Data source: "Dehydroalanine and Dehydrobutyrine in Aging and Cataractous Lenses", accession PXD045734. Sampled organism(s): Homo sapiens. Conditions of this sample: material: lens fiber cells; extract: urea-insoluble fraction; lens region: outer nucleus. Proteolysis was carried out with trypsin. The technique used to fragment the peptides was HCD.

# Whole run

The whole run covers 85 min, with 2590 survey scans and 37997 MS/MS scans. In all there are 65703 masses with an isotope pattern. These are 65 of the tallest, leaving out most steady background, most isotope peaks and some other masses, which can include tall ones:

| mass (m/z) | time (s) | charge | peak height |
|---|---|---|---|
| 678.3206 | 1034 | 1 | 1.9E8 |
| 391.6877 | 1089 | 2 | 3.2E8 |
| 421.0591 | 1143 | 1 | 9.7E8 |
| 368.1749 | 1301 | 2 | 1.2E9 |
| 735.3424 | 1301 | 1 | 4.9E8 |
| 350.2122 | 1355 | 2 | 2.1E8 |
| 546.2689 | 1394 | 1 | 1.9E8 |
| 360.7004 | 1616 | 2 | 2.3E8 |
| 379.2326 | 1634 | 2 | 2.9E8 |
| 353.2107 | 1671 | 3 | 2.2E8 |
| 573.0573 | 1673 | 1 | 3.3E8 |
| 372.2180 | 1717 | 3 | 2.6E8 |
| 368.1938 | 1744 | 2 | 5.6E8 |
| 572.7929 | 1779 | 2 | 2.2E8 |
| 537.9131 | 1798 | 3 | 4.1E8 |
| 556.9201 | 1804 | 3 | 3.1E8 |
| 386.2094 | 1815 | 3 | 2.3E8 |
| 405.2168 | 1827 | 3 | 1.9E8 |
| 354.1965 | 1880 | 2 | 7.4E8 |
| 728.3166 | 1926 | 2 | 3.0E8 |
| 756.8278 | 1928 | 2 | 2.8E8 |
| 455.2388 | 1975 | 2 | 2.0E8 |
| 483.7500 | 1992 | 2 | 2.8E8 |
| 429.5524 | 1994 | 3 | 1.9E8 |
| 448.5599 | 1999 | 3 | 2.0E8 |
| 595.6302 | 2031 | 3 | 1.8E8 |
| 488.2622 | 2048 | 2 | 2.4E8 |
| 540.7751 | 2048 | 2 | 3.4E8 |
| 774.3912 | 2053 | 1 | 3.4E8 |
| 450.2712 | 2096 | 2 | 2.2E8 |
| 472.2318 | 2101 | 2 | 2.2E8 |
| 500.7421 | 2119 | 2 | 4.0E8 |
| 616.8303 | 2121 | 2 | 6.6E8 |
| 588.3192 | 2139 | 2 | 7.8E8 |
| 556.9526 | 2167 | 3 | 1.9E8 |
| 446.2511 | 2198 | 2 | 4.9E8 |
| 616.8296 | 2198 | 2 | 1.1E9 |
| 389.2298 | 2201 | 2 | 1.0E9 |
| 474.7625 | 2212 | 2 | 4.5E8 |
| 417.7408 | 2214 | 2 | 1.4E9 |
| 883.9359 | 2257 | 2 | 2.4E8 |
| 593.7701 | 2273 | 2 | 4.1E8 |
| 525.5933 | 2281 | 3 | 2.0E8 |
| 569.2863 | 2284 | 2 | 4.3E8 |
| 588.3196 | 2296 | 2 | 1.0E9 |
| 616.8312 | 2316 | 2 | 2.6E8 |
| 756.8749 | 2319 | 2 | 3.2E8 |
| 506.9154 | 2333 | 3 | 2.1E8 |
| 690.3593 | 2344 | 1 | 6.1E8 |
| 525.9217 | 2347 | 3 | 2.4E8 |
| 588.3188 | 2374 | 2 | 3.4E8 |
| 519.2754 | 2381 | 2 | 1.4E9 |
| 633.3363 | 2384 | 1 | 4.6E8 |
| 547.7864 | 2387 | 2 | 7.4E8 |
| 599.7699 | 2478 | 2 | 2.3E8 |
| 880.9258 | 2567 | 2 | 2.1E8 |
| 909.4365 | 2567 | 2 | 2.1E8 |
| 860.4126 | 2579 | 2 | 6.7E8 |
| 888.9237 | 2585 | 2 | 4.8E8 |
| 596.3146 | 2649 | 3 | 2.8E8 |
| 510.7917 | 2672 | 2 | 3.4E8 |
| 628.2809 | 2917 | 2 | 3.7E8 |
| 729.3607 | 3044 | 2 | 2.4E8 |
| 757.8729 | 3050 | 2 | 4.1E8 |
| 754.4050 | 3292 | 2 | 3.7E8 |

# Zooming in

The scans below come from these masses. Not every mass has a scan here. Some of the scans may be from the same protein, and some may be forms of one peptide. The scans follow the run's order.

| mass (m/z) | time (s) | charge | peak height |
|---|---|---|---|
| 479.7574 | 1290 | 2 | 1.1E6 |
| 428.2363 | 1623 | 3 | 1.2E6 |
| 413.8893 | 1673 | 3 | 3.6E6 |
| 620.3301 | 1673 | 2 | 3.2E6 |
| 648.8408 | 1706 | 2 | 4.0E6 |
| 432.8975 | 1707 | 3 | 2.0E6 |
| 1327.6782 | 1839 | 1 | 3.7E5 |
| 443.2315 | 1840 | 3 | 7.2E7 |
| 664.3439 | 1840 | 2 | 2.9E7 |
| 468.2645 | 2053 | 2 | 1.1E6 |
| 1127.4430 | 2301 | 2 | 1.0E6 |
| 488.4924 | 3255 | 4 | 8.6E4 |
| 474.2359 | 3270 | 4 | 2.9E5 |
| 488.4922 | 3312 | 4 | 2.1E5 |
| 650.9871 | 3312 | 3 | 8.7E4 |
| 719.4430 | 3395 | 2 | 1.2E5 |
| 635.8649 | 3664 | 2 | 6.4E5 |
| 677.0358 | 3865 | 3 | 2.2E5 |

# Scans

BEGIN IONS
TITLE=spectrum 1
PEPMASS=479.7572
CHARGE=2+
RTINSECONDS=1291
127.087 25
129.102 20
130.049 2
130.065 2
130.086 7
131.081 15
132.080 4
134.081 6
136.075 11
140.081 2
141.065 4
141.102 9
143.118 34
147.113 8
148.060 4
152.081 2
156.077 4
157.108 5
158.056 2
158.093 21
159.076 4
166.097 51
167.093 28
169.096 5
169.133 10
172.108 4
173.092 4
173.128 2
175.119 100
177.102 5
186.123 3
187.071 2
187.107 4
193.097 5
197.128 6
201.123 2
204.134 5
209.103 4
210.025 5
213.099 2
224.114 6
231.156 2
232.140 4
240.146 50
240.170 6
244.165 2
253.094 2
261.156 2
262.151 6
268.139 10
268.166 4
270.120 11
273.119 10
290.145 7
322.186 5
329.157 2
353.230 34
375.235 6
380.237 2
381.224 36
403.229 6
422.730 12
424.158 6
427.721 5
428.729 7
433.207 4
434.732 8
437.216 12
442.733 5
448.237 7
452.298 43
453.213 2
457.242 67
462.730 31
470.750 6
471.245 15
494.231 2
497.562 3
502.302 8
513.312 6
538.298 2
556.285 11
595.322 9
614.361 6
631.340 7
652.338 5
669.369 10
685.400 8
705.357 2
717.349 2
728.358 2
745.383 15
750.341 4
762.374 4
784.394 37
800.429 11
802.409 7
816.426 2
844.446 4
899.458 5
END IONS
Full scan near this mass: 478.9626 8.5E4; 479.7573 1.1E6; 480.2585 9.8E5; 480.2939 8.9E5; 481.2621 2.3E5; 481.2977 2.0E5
Proposed peptide: [Carbamidomethyl]-RNEVLDR
Confidence: 0.65
From: Spectrin alpha chain, non-erythrocytic 1 (SPTAN1, Q13813), if the peptide is right
Peak labels: 157.108 (y1-H2O), 158.093 (y1-NH3), 175.119 (y1), 273.119 (y2-NH3), 290.145 (y2), 403.229 (y3), 470.750 (precursor-H2O++), 471.245 (precursor-NH3++), 502.302 (y4), 556.285 (b4), 631.340 (y5), 652.338 (b5-NH3), 669.369 (b5), 728.358 (y6-NH3), 745.383 (y6), 784.394 (b6)

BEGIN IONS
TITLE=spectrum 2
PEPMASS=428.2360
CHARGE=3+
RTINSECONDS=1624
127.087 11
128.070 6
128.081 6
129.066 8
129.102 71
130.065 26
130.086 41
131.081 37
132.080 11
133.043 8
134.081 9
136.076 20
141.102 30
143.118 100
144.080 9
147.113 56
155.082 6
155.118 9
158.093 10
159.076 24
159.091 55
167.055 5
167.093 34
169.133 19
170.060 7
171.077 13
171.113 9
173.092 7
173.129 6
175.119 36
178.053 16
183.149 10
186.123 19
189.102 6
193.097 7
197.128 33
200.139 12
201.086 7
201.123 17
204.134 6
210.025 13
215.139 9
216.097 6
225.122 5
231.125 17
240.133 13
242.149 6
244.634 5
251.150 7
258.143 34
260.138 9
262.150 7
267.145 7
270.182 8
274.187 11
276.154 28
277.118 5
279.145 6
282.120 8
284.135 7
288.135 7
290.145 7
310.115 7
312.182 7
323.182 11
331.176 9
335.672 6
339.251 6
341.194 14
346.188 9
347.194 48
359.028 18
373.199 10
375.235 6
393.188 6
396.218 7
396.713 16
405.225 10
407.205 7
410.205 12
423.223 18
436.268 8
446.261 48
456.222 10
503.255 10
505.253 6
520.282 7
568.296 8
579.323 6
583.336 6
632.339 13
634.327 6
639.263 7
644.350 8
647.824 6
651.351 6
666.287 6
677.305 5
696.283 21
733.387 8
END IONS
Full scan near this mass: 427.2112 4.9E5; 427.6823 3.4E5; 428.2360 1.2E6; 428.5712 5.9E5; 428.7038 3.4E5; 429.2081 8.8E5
Proposed peptide: K[Carbamidomethyl]HINTWVAEK
Confidence: 0.30
Other possibilities: [Carbamidomethyl]-KHINTWVAEK, probability 0.25; KH[Carbamidomethyl]INTWVAEK, probability 0.20
The site of the modification is ambiguous.
From: Serpin B6 (SERPINB6, P35237), if the peptide is right
Peak labels, taking the likeliest candidate: 129.102 (y1-H2O), 130.086 (y1-NH3), 147.113 (y1), 159.091 (immonium W), 258.143 (y2-H2O), 267.145 (b4-NH3++), 276.154 (y2), 323.182 (b2), 347.194 (y3), 436.268 (b3), 446.261 (y4), 632.339 (y5), 634.327 (b5-NH3), 651.351 (b5), 733.387 (y6)

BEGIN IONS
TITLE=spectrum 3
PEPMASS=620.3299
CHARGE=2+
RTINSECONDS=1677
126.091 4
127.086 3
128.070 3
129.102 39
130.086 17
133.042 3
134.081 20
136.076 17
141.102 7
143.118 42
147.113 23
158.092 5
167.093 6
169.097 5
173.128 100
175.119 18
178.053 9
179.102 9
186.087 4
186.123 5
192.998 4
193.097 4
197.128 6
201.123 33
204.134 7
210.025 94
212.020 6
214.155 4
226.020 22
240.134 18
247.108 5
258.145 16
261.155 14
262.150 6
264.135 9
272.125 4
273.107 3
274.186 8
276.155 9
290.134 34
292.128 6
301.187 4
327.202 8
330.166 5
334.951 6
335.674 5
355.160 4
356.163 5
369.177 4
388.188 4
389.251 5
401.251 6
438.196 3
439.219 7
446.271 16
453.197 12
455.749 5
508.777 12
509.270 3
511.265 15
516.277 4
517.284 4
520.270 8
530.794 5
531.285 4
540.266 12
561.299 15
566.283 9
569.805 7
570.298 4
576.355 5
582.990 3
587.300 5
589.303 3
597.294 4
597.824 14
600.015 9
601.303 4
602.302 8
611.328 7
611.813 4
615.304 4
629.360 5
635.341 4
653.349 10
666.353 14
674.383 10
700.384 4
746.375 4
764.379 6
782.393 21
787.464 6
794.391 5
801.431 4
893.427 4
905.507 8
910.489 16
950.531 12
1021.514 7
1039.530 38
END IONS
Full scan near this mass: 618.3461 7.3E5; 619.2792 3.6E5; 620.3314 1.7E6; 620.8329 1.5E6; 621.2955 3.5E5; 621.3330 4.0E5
Proposed peptide: TVEKELTYEK
Confidence: 0.99
From: Serpin B6 (SERPINB6, P35237)
Peak labels: 129.102 (y1-H2O), 130.086 (y1-NH3), 136.076 (immonium Y), 147.113 (y1), 173.128 (a2), 201.123 (b2), 258.145 (y2-H2O), 276.155 (y2), 330.166 (b3), 439.219 (y3), 455.749 (y7++), 511.265 (y8-H2O++), 520.270 (y8++), 540.266 (y4), 569.805 (y9++), 587.300 (b5), 611.328 (precursor-H2O++), 611.813 (precursor-NH3++), 635.341 (y5-H2O), 653.349 (y5), 700.384 (b6), 764.379 (y6-H2O), 782.393 (y6), 801.431 (b7), 910.489 (y7), 1021.514 (y8-H2O), 1039.530 (y8)

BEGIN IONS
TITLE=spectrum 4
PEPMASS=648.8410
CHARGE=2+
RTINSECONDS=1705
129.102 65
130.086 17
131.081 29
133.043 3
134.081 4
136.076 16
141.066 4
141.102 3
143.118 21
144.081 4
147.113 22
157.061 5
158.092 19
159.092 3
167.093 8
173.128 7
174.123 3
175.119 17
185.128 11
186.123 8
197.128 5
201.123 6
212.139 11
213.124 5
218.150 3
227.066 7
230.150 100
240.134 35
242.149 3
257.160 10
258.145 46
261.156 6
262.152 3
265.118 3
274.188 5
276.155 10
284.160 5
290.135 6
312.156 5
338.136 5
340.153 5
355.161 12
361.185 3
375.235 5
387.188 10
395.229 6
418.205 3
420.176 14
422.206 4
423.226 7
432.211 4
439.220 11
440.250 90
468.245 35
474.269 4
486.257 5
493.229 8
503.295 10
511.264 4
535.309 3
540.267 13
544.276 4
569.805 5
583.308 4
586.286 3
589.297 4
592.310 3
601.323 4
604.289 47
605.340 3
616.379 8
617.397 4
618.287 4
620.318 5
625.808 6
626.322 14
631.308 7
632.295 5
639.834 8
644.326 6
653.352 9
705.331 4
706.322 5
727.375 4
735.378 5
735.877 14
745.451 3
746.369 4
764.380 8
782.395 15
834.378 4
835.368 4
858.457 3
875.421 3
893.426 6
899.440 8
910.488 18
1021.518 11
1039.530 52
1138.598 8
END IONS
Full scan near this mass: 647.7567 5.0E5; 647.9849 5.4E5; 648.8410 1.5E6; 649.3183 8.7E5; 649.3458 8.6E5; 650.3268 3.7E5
Against scan 3, the neutral mass is about 57.02 Da heavier. Shared peaks include scan 3's y2, y3, y4, y5, y6, y7, y8 and y9++. Moved by the same mass: that scan's b2 to 258.145, b3 to 387.188, b5 to 644.326, b7 to 858.457.
Proposed peptide: [Carbamidomethyl]-TVEKELTYEK
Confidence: 0.90
From: Serpin B6 (SERPINB6, P35237)
Peak labels: 129.102 (y1-H2O), 130.086 (y1-NH3), 131.081 (a1), 136.076 (immonium Y), 147.113 (y1), 230.150 (a2), 240.134 (b2-H2O), 258.145 (b2), 265.118 (int. TY), 276.155 (y2), 387.188 (b3), 439.220 (y3), 486.257 (int. VEKE), 511.264 (b8++), 540.267 (y4), 569.805 (y9++), 639.834 (precursor-H2O++), 644.326 (b5), 653.352 (y5), 764.380 (y6-H2O), 782.395 (y6), 858.457 (b7), 910.488 (y7), 1021.518 (b8), 1039.530 (y8), 1138.598 (y9)

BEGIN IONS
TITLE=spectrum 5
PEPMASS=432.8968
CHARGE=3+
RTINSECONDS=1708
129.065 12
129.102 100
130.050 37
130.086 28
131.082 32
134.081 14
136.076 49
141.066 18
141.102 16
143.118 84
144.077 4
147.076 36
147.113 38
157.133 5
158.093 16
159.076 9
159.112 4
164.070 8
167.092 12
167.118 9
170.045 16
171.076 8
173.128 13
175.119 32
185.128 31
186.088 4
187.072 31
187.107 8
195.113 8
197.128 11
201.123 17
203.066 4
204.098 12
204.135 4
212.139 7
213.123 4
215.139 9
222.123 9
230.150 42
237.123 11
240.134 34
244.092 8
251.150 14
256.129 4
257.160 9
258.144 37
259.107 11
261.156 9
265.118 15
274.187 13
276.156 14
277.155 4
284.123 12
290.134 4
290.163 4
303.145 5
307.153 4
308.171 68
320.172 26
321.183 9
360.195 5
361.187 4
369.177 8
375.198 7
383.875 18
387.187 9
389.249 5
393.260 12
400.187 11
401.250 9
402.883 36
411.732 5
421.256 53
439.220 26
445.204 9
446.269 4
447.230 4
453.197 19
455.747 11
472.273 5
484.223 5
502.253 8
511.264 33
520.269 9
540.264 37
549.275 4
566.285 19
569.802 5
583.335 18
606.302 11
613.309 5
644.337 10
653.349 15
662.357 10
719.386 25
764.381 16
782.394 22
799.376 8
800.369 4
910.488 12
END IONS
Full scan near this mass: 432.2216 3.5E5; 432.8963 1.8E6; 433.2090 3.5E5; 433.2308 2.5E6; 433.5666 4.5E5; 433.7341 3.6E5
The same neutral mass as scan 4, at another charge and at about the same time. Shared peaks include scan 4's y1, y2, y3, y4, y5, y6, y7 and y9++.
Proposed peptide: [Carbamidomethyl]-TVEKELTYEK
Confidence: 0.85
From: Serpin B6 (SERPINB6, P35237)
Peak labels: 129.102 (y1-H2O), 130.086 (y1-NH3), 131.082 (a1), 136.076 (immonium Y), 147.113 (y1), 159.076 (b1), 230.150 (a2), 240.134 (b2-H2O), 258.144 (b2), 276.156 (y2), 369.177 (b3-H2O), 387.187 (b3), 439.220 (y3), 447.230 (y7-NH3++), 455.747 (y7++), 472.273 (int. KELT), 502.253 (b8-H2O++), 511.264 (b8++), 520.269 (y8++), 540.264 (y4), 569.802 (y9++), 653.349 (y5), 764.381 (y6-H2O), 782.394 (y6), 910.488 (y7)

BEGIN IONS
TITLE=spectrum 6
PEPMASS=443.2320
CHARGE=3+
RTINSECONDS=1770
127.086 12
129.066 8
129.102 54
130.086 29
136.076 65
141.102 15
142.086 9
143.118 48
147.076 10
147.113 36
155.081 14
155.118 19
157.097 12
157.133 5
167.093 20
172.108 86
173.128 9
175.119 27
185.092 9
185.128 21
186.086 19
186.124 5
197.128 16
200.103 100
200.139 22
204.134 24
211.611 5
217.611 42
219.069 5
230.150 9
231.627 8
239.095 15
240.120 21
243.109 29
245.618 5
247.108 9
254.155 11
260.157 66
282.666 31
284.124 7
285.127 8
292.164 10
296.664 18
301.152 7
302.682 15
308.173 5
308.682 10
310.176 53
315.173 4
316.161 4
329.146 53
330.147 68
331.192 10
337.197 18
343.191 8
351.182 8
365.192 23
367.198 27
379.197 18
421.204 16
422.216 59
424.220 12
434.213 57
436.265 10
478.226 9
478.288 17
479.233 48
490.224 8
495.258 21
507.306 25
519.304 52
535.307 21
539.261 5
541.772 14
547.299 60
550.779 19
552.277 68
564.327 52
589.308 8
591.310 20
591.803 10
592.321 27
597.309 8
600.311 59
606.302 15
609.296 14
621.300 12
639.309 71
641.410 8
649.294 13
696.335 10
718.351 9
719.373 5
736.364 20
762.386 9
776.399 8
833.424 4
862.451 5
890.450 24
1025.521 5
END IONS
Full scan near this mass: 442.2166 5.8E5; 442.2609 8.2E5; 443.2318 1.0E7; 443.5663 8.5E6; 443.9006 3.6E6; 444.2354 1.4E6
Proposed peptide: [Acetyl]-SIQVEHPAGGYK
Confidence: 0.85
From: Retinoid isomerohydrolase (RPE65, Q16518)
Peak labels: 129.102 (y1-H2O), 130.086 (y1-NH3), 136.076 (immonium Y), 147.076 (y2-NH3++), 147.113 (y1), 292.164 (y2-H2O), 296.664 (y6++), 310.176 (y2), 343.191 (a3), 365.192 (y7++), 367.198 (y3), 424.220 (y4), 478.226 (y5-NH3), 495.258 (y5), 591.310 (y11-NH3++), 718.351 (b6-H2O), 736.364 (b6), 833.424 (b7)

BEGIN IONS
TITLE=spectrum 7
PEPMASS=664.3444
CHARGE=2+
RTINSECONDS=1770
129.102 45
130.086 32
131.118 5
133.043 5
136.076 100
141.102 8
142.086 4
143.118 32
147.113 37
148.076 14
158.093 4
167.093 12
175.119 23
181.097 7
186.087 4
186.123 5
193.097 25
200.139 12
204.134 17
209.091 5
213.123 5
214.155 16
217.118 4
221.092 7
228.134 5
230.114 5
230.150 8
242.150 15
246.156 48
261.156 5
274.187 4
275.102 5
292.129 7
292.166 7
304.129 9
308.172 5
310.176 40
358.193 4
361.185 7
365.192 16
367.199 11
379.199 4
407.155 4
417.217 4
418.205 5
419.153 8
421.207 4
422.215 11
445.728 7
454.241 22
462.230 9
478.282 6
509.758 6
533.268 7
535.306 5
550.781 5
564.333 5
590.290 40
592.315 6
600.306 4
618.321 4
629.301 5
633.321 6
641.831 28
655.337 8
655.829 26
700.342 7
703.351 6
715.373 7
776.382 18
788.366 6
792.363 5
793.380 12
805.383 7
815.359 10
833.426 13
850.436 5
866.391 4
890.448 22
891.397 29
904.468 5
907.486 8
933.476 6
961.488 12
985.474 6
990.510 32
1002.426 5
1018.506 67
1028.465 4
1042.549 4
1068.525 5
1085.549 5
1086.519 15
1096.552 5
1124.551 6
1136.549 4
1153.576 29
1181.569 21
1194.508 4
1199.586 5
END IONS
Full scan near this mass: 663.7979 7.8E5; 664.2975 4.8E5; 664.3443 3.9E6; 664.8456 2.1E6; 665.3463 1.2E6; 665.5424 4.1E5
The same neutral mass as scan 6, in a different charge state and at about the same time. Recurring here: scan 6's b7, y1, y2, y3 and y7++.
Proposed peptide: [Acetyl]-SIQVEHPAGGYK
Confidence: 0.90
From: Retinoid isomerohydrolase (RPE65, Q16518)
Peak labels: 129.102 (y1-H2O), 130.086 (y1-NH3), 136.076 (immonium Y), 147.113 (y1), 310.176 (y2), 365.192 (y7++), 367.199 (y3), 417.217 (b7++), 421.207 (y8-NH3++), 509.758 (b10++), 592.315 (y6), 655.337 (precursor-H2O++), 655.829 (precursor-NH3++), 833.426 (b7), 904.468 (b8), 961.488 (b9), 990.510 (a10), 1018.506 (b10), 1068.525 (y10-NH3), 1085.549 (y10), 1153.576 (a11), 1181.569 (b11)

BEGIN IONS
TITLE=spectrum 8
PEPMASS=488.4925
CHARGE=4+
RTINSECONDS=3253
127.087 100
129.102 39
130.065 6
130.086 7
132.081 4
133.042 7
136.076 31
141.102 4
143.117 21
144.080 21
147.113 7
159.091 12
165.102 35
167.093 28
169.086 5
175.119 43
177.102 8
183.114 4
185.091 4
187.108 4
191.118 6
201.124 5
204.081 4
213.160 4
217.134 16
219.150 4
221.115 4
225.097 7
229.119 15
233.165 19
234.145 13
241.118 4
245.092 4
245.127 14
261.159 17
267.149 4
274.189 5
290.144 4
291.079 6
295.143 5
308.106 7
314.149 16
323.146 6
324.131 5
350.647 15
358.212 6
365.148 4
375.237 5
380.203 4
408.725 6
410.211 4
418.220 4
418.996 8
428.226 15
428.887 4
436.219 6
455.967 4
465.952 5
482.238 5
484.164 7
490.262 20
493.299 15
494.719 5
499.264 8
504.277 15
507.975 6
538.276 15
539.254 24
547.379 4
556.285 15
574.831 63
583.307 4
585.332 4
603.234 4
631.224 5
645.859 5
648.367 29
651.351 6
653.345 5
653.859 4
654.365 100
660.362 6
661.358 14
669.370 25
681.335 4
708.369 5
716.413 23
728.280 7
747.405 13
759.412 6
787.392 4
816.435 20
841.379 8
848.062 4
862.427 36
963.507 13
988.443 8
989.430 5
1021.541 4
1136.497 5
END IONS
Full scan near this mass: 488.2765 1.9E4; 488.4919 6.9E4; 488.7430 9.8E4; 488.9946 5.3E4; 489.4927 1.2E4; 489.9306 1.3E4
Proposed peptide: FC[Carbamidomethyl]ADHPFLFFIQH[Carbamidomethyl]SK
Confidence: 0.75
From: Serpin B6 (SERPINB6, P35237), if the peptide is right
Peak labels: 129.102 (y1-H2O), 130.086 (y1-NH3), 133.042 (immonium C(cam)), 147.113 (y1), 234.145 (y2), 308.106 (b2), 408.725 (y6++), 410.211 (y3-H2O), 428.226 (y3), 494.719 (b8++), 538.276 (y4-H2O), 539.254 (y4-NH3), 556.285 (y4), 603.234 (a5), 631.224 (b5), 651.351 (y5-H2O), 669.370 (y5), 728.280 (b6), 816.435 (y6), 963.507 (y7), 988.443 (b8)

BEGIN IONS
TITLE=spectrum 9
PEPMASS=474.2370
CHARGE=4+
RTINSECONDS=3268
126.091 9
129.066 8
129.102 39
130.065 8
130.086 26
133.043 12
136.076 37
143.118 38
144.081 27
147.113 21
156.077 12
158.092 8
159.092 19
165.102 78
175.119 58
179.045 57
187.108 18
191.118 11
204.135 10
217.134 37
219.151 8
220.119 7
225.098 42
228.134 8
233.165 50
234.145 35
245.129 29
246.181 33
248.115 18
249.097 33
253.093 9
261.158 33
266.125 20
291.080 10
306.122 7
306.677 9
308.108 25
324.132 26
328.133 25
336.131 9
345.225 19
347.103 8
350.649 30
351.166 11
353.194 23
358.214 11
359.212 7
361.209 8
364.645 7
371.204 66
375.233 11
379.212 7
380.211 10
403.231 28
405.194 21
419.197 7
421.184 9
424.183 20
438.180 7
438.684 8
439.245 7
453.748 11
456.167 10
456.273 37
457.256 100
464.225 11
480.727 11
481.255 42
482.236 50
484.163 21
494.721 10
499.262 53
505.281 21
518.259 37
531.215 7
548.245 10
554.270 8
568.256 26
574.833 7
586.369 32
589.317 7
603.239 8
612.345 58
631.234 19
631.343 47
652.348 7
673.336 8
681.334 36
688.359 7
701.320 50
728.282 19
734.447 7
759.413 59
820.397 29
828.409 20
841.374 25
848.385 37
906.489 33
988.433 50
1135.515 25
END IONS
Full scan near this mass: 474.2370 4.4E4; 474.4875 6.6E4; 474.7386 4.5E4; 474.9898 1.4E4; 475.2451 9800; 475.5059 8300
Proposed peptide: FC[Carbamidomethyl]ADHPFLFFIQHSK
Confidence: 0.99
From: Serpin B6 (SERPINB6, P35237)
Peak labels: 129.102 (y1-H2O), 130.086 (y1-NH3), 133.043 (immonium C(cam)), 147.113 (y1), 234.145 (y2), 306.677 (y5++), 308.108 (b2), 324.132 (int. ADH), 347.103 (int. C[Carbamidomethyl]AD), 353.194 (y3-H2O), 358.214 (int. PFL), 364.645 (b6++), 371.204 (y3), 379.212 (int. IQH), 380.211 (y6++), 421.184 (int. ADHP), 438.180 (b7++), 453.748 (y7++), 481.255 (y4-H2O), 482.236 (y4-NH3), 484.163 (int. C[Carbamidomethyl]ADH), 494.721 (b8++), 499.262 (y4), 505.281 (int. PFLF), 554.270 (b13+++), 568.256 (b9++), 603.239 (a5), 612.345 (y5), 631.234 (b5), 652.348 (int. PFLFF), 728.282 (b6), 759.413 (y6), 906.489 (y7), 988.433 (b8), 1135.515 (b9)

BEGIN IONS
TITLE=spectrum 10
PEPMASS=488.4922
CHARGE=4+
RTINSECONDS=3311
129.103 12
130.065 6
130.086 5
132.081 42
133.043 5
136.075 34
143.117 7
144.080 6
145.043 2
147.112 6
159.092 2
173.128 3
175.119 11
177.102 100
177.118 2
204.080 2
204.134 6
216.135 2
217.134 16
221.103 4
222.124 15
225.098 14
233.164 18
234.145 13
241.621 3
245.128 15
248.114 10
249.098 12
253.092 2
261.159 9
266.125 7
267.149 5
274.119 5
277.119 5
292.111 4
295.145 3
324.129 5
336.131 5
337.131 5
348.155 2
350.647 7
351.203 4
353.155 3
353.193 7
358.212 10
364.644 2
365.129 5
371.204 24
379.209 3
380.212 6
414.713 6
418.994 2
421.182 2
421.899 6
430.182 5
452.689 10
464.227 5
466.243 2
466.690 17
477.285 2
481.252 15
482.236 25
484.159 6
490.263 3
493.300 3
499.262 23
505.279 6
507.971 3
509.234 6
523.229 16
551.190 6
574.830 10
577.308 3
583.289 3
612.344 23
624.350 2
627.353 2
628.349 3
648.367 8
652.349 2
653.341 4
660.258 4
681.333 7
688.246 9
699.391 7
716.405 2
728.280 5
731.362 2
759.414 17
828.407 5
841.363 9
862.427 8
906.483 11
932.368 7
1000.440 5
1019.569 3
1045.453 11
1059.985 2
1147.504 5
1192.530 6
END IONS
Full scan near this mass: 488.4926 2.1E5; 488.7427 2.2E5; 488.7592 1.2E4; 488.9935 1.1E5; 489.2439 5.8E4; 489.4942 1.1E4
Relative to scan 9, this peptide measures about 57.02 Da heavier. Shared peaks include scan 9's y1, y2, y3, y4, y5, y6, y6++ and y7. Shifted by that mass, divided by the ion's charge: scan 9's b2 to 365.129, b5 to 688.246, b7++ to 466.690, b8 to 1045.453, b8++ to 523.229.
Proposed peptide: [Carbamidomethyl]-FC[Carbamidomethyl]ADHPFLFFIQHSK
Confidence: 0.85
From: Serpin B6 (SERPINB6, P35237)
Peak labels: 129.103 (y1-H2O), 130.086 (y1-NH3), 133.043 (immonium C(cam)), 147.112 (y1), 177.102 (a1), 216.135 (y2-H2O), 217.134 (int. PF-CO), 225.098 (int. HS), 233.164 (int. FL-CO), 234.145 (y2), 241.621 (y4-NH3++), 245.128 (int. PF), 253.092 (int. DH), 261.159 (int. FL), 266.125 (int. QH), 267.149 (int. FF-CO), 295.145 (int. FF), 324.129 (int. ADH), 337.131 (a2), 353.155 (int. QHS), 353.193 (y3-H2O), 358.212 (int. PFL), 365.129 (b2), 371.204 (y3), 379.209 (int. IQH), 380.212 (y6++), 421.182 (int. ADHP), 421.899 (y10+++), 466.243 (int. IQHS), 466.690 (b7++), 481.252 (y4-H2O), 482.236 (y4-NH3), 484.159 (int. C[Carbamidomethyl]ADH), 499.262 (y4), 505.279 (int. PFLF), 523.229 (b8++), 551.190 (b4), 612.344 (y5), 652.349 (int. PFLFF), 660.258 (a5), 688.246 (b5), 759.414 (y6), 906.483 (y7), 932.368 (b7), 1019.569 (y8), 1045.453 (b8), 1192.530 (b9)

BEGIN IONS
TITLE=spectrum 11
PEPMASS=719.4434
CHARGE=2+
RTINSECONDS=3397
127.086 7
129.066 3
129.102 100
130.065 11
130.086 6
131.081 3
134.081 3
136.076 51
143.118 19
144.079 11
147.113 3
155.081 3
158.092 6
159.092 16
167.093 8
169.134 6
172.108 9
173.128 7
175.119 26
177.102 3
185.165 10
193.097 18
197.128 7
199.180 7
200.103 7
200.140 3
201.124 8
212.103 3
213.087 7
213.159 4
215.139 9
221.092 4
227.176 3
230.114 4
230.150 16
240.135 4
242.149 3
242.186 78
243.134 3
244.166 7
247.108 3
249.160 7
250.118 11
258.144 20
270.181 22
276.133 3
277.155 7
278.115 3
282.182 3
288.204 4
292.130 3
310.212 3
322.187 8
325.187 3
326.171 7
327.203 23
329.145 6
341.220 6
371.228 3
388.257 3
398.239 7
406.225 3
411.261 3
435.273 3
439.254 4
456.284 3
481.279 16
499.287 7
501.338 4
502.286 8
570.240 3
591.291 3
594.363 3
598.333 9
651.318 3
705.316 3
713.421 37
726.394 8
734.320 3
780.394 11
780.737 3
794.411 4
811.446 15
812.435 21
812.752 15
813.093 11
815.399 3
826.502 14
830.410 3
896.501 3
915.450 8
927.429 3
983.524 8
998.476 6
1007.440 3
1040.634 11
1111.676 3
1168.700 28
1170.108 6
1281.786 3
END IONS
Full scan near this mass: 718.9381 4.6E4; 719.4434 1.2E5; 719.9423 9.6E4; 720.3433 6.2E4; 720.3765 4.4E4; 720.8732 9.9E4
Proposed peptide: [Carbamidomethyl]-VLGATLLPDLIQK
Confidence: 0.90
From: Puromycin-sensitive aminopeptidase (NPEPPS, P55786)
Peak labels: 129.066 (int. GA), 129.102 (a1), 130.086 (y1-NH3), 147.113 (y1), 197.128 (int. TL-H2O), 199.180 (int. LL-CO), 212.103 (int. GAT-H2O), 213.087 (int. PD), 215.139 (int. TL), 227.176 (int. LL), 230.114 (int. GAT), 242.149 (int. IQ), 242.186 (a2), 258.144 (y2-NH3), 270.181 (b2), 326.171 (int. LPD), 327.203 (b3), 371.228 (y3-NH3), 388.257 (y3), 398.239 (b4), 439.254 (int. LLPD), 481.279 (b5-H2O), 499.287 (b5), 501.338 (y4), 594.363 (b6-H2O), 713.421 (y6), 826.502 (y7), 1040.634 (y9), 1111.676 (y10), 1168.700 (y11), 1281.786 (y12)

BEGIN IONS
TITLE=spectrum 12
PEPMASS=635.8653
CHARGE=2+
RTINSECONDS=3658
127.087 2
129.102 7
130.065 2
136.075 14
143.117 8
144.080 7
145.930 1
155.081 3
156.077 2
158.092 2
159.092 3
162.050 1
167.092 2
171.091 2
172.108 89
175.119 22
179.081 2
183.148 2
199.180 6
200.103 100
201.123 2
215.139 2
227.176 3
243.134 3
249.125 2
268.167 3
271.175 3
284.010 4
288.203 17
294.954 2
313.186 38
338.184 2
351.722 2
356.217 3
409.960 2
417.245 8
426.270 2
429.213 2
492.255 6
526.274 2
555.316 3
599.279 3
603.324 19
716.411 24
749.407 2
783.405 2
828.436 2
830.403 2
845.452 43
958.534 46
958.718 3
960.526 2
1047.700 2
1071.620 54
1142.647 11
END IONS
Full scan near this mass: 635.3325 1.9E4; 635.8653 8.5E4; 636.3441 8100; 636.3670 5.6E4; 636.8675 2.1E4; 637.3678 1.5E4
Proposed peptide: [Carbamidomethyl]-AALLELWELR
Confidence: 0.85
From: Spectrin alpha chain, non-erythrocytic 1 (SPTAN1, Q13813)
Peak labels: 158.092 (y1-NH3), 159.092 (immonium W), 172.108 (a2), 175.119 (y1), 199.180 (int. LL-CO), 200.103 (b2), 215.139 (int. LE-CO), 227.176 (int. LL), 243.134 (int. LE), 271.175 (y2-NH3), 288.203 (y2), 313.186 (b3), 356.217 (int. LLE), 417.245 (y3), 426.270 (b4), 429.213 (int. ELW), 555.316 (b5), 603.324 (y4), 716.411 (y5), 845.452 (y6), 958.534 (y7), 1071.620 (y8), 1142.647 (y9)

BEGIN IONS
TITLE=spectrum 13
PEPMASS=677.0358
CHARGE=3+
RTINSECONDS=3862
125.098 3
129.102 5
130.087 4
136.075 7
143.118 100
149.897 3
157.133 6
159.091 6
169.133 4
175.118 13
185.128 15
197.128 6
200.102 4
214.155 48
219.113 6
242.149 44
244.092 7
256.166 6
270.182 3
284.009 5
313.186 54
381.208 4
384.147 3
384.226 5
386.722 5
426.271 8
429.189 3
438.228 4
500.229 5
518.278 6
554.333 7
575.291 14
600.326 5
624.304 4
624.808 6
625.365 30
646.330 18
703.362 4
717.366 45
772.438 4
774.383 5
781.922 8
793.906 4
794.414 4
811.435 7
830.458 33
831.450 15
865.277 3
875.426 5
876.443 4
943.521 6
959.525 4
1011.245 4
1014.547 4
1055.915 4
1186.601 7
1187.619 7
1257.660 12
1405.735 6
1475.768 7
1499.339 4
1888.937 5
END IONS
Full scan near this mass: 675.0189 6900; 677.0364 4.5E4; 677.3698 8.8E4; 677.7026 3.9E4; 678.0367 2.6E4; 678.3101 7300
Proposed peptide: [Carbamidomethyl]-IAALQAFADQLIAAGHYAK
Confidence: 0.70
From: Spectrin alpha chain, non-erythrocytic 1 (SPTAN1, Q13813), if the peptide is right
Peak labels: 129.102 (y1-H2O), 130.087 (y1-NH3), 136.075 (immonium Y), 143.118 (a1), 157.133 (int. AL-CO), 185.128 (int. AL), 200.102 (int. QA), 214.155 (a2), 219.113 (int. AF), 242.149 (b2), 244.092 (int. DQ), 256.166 (int. AAL), 313.186 (b3), 381.208 (y3), 384.226 (int. AALQ), 426.271 (b4), 429.189 (int. AGHY), 518.278 (y4), 554.333 (b5), 575.291 (y5), 625.365 (b6), 646.330 (y6), 717.366 (y7), 772.438 (b7), 793.906 (y15-NH3++), 794.414 (y15-NH3++ isotope), 830.458 (y8), 943.521 (y9), 1186.601 (y11), 1257.660 (y12), 1475.768 (y14)

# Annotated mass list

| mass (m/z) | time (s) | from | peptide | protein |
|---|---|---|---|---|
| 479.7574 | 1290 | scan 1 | [Carbamidomethyl]-RNEVLDR (uncertain) | SPTAN1, if the peptide is right |
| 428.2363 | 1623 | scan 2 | K[Carbamidomethyl]HINTWVAEK (only a guess) | SERPINB6, if the peptide is right |
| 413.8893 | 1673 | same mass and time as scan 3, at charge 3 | TVEKELTYEK | SERPINB6 |
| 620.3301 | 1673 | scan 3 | TVEKELTYEK | SERPINB6 |
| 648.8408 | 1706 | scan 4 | [Carbamidomethyl]-TVEKELTYEK | SERPINB6 |
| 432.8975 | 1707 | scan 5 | [Carbamidomethyl]-TVEKELTYEK | SERPINB6 |
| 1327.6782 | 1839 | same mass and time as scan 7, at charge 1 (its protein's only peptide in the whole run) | [Acetyl]-SIQVEHPAGGYK | RPE65 (rests on one peptide) |
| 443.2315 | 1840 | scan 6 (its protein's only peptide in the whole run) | [Acetyl]-SIQVEHPAGGYK | RPE65 (rests on one peptide) |
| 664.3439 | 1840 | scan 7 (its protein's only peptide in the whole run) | [Acetyl]-SIQVEHPAGGYK | RPE65 (rests on one peptide) |
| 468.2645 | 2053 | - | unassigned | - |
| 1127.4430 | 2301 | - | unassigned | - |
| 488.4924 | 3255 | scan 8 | FC[Carbamidomethyl]ADHPFLFFIQH[Carbamidomethyl]SK (uncertain) | SERPINB6, if the peptide is right |
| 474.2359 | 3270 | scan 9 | FC[Carbamidomethyl]ADHPFLFFIQHSK | SERPINB6 |
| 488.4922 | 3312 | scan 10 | [Carbamidomethyl]-FC[Carbamidomethyl]ADHPFLFFIQHSK | SERPINB6 |
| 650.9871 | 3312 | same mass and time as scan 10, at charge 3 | [Carbamidomethyl]-FC[Carbamidomethyl]ADHPFLFFIQHSK | SERPINB6 |
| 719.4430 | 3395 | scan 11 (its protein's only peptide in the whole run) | [Carbamidomethyl]-VLGATLLPDLIQK | NPEPPS (rests on one peptide) |
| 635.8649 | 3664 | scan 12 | [Carbamidomethyl]-AALLELWELR | SPTAN1 |
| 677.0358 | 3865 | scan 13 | [Carbamidomethyl]-IAALQAFADQLIAAGHYAK (uncertain) | SPTAN1, if the peptide is right |

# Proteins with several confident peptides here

- Scans 3, 4, 5, 9 and 10: 2 peptides of Serpin B6 (SERPINB6, P35237). These scans cover residues 243-252 and 349-363 of its 376 residues. Scans 2 and 8 may belong here too.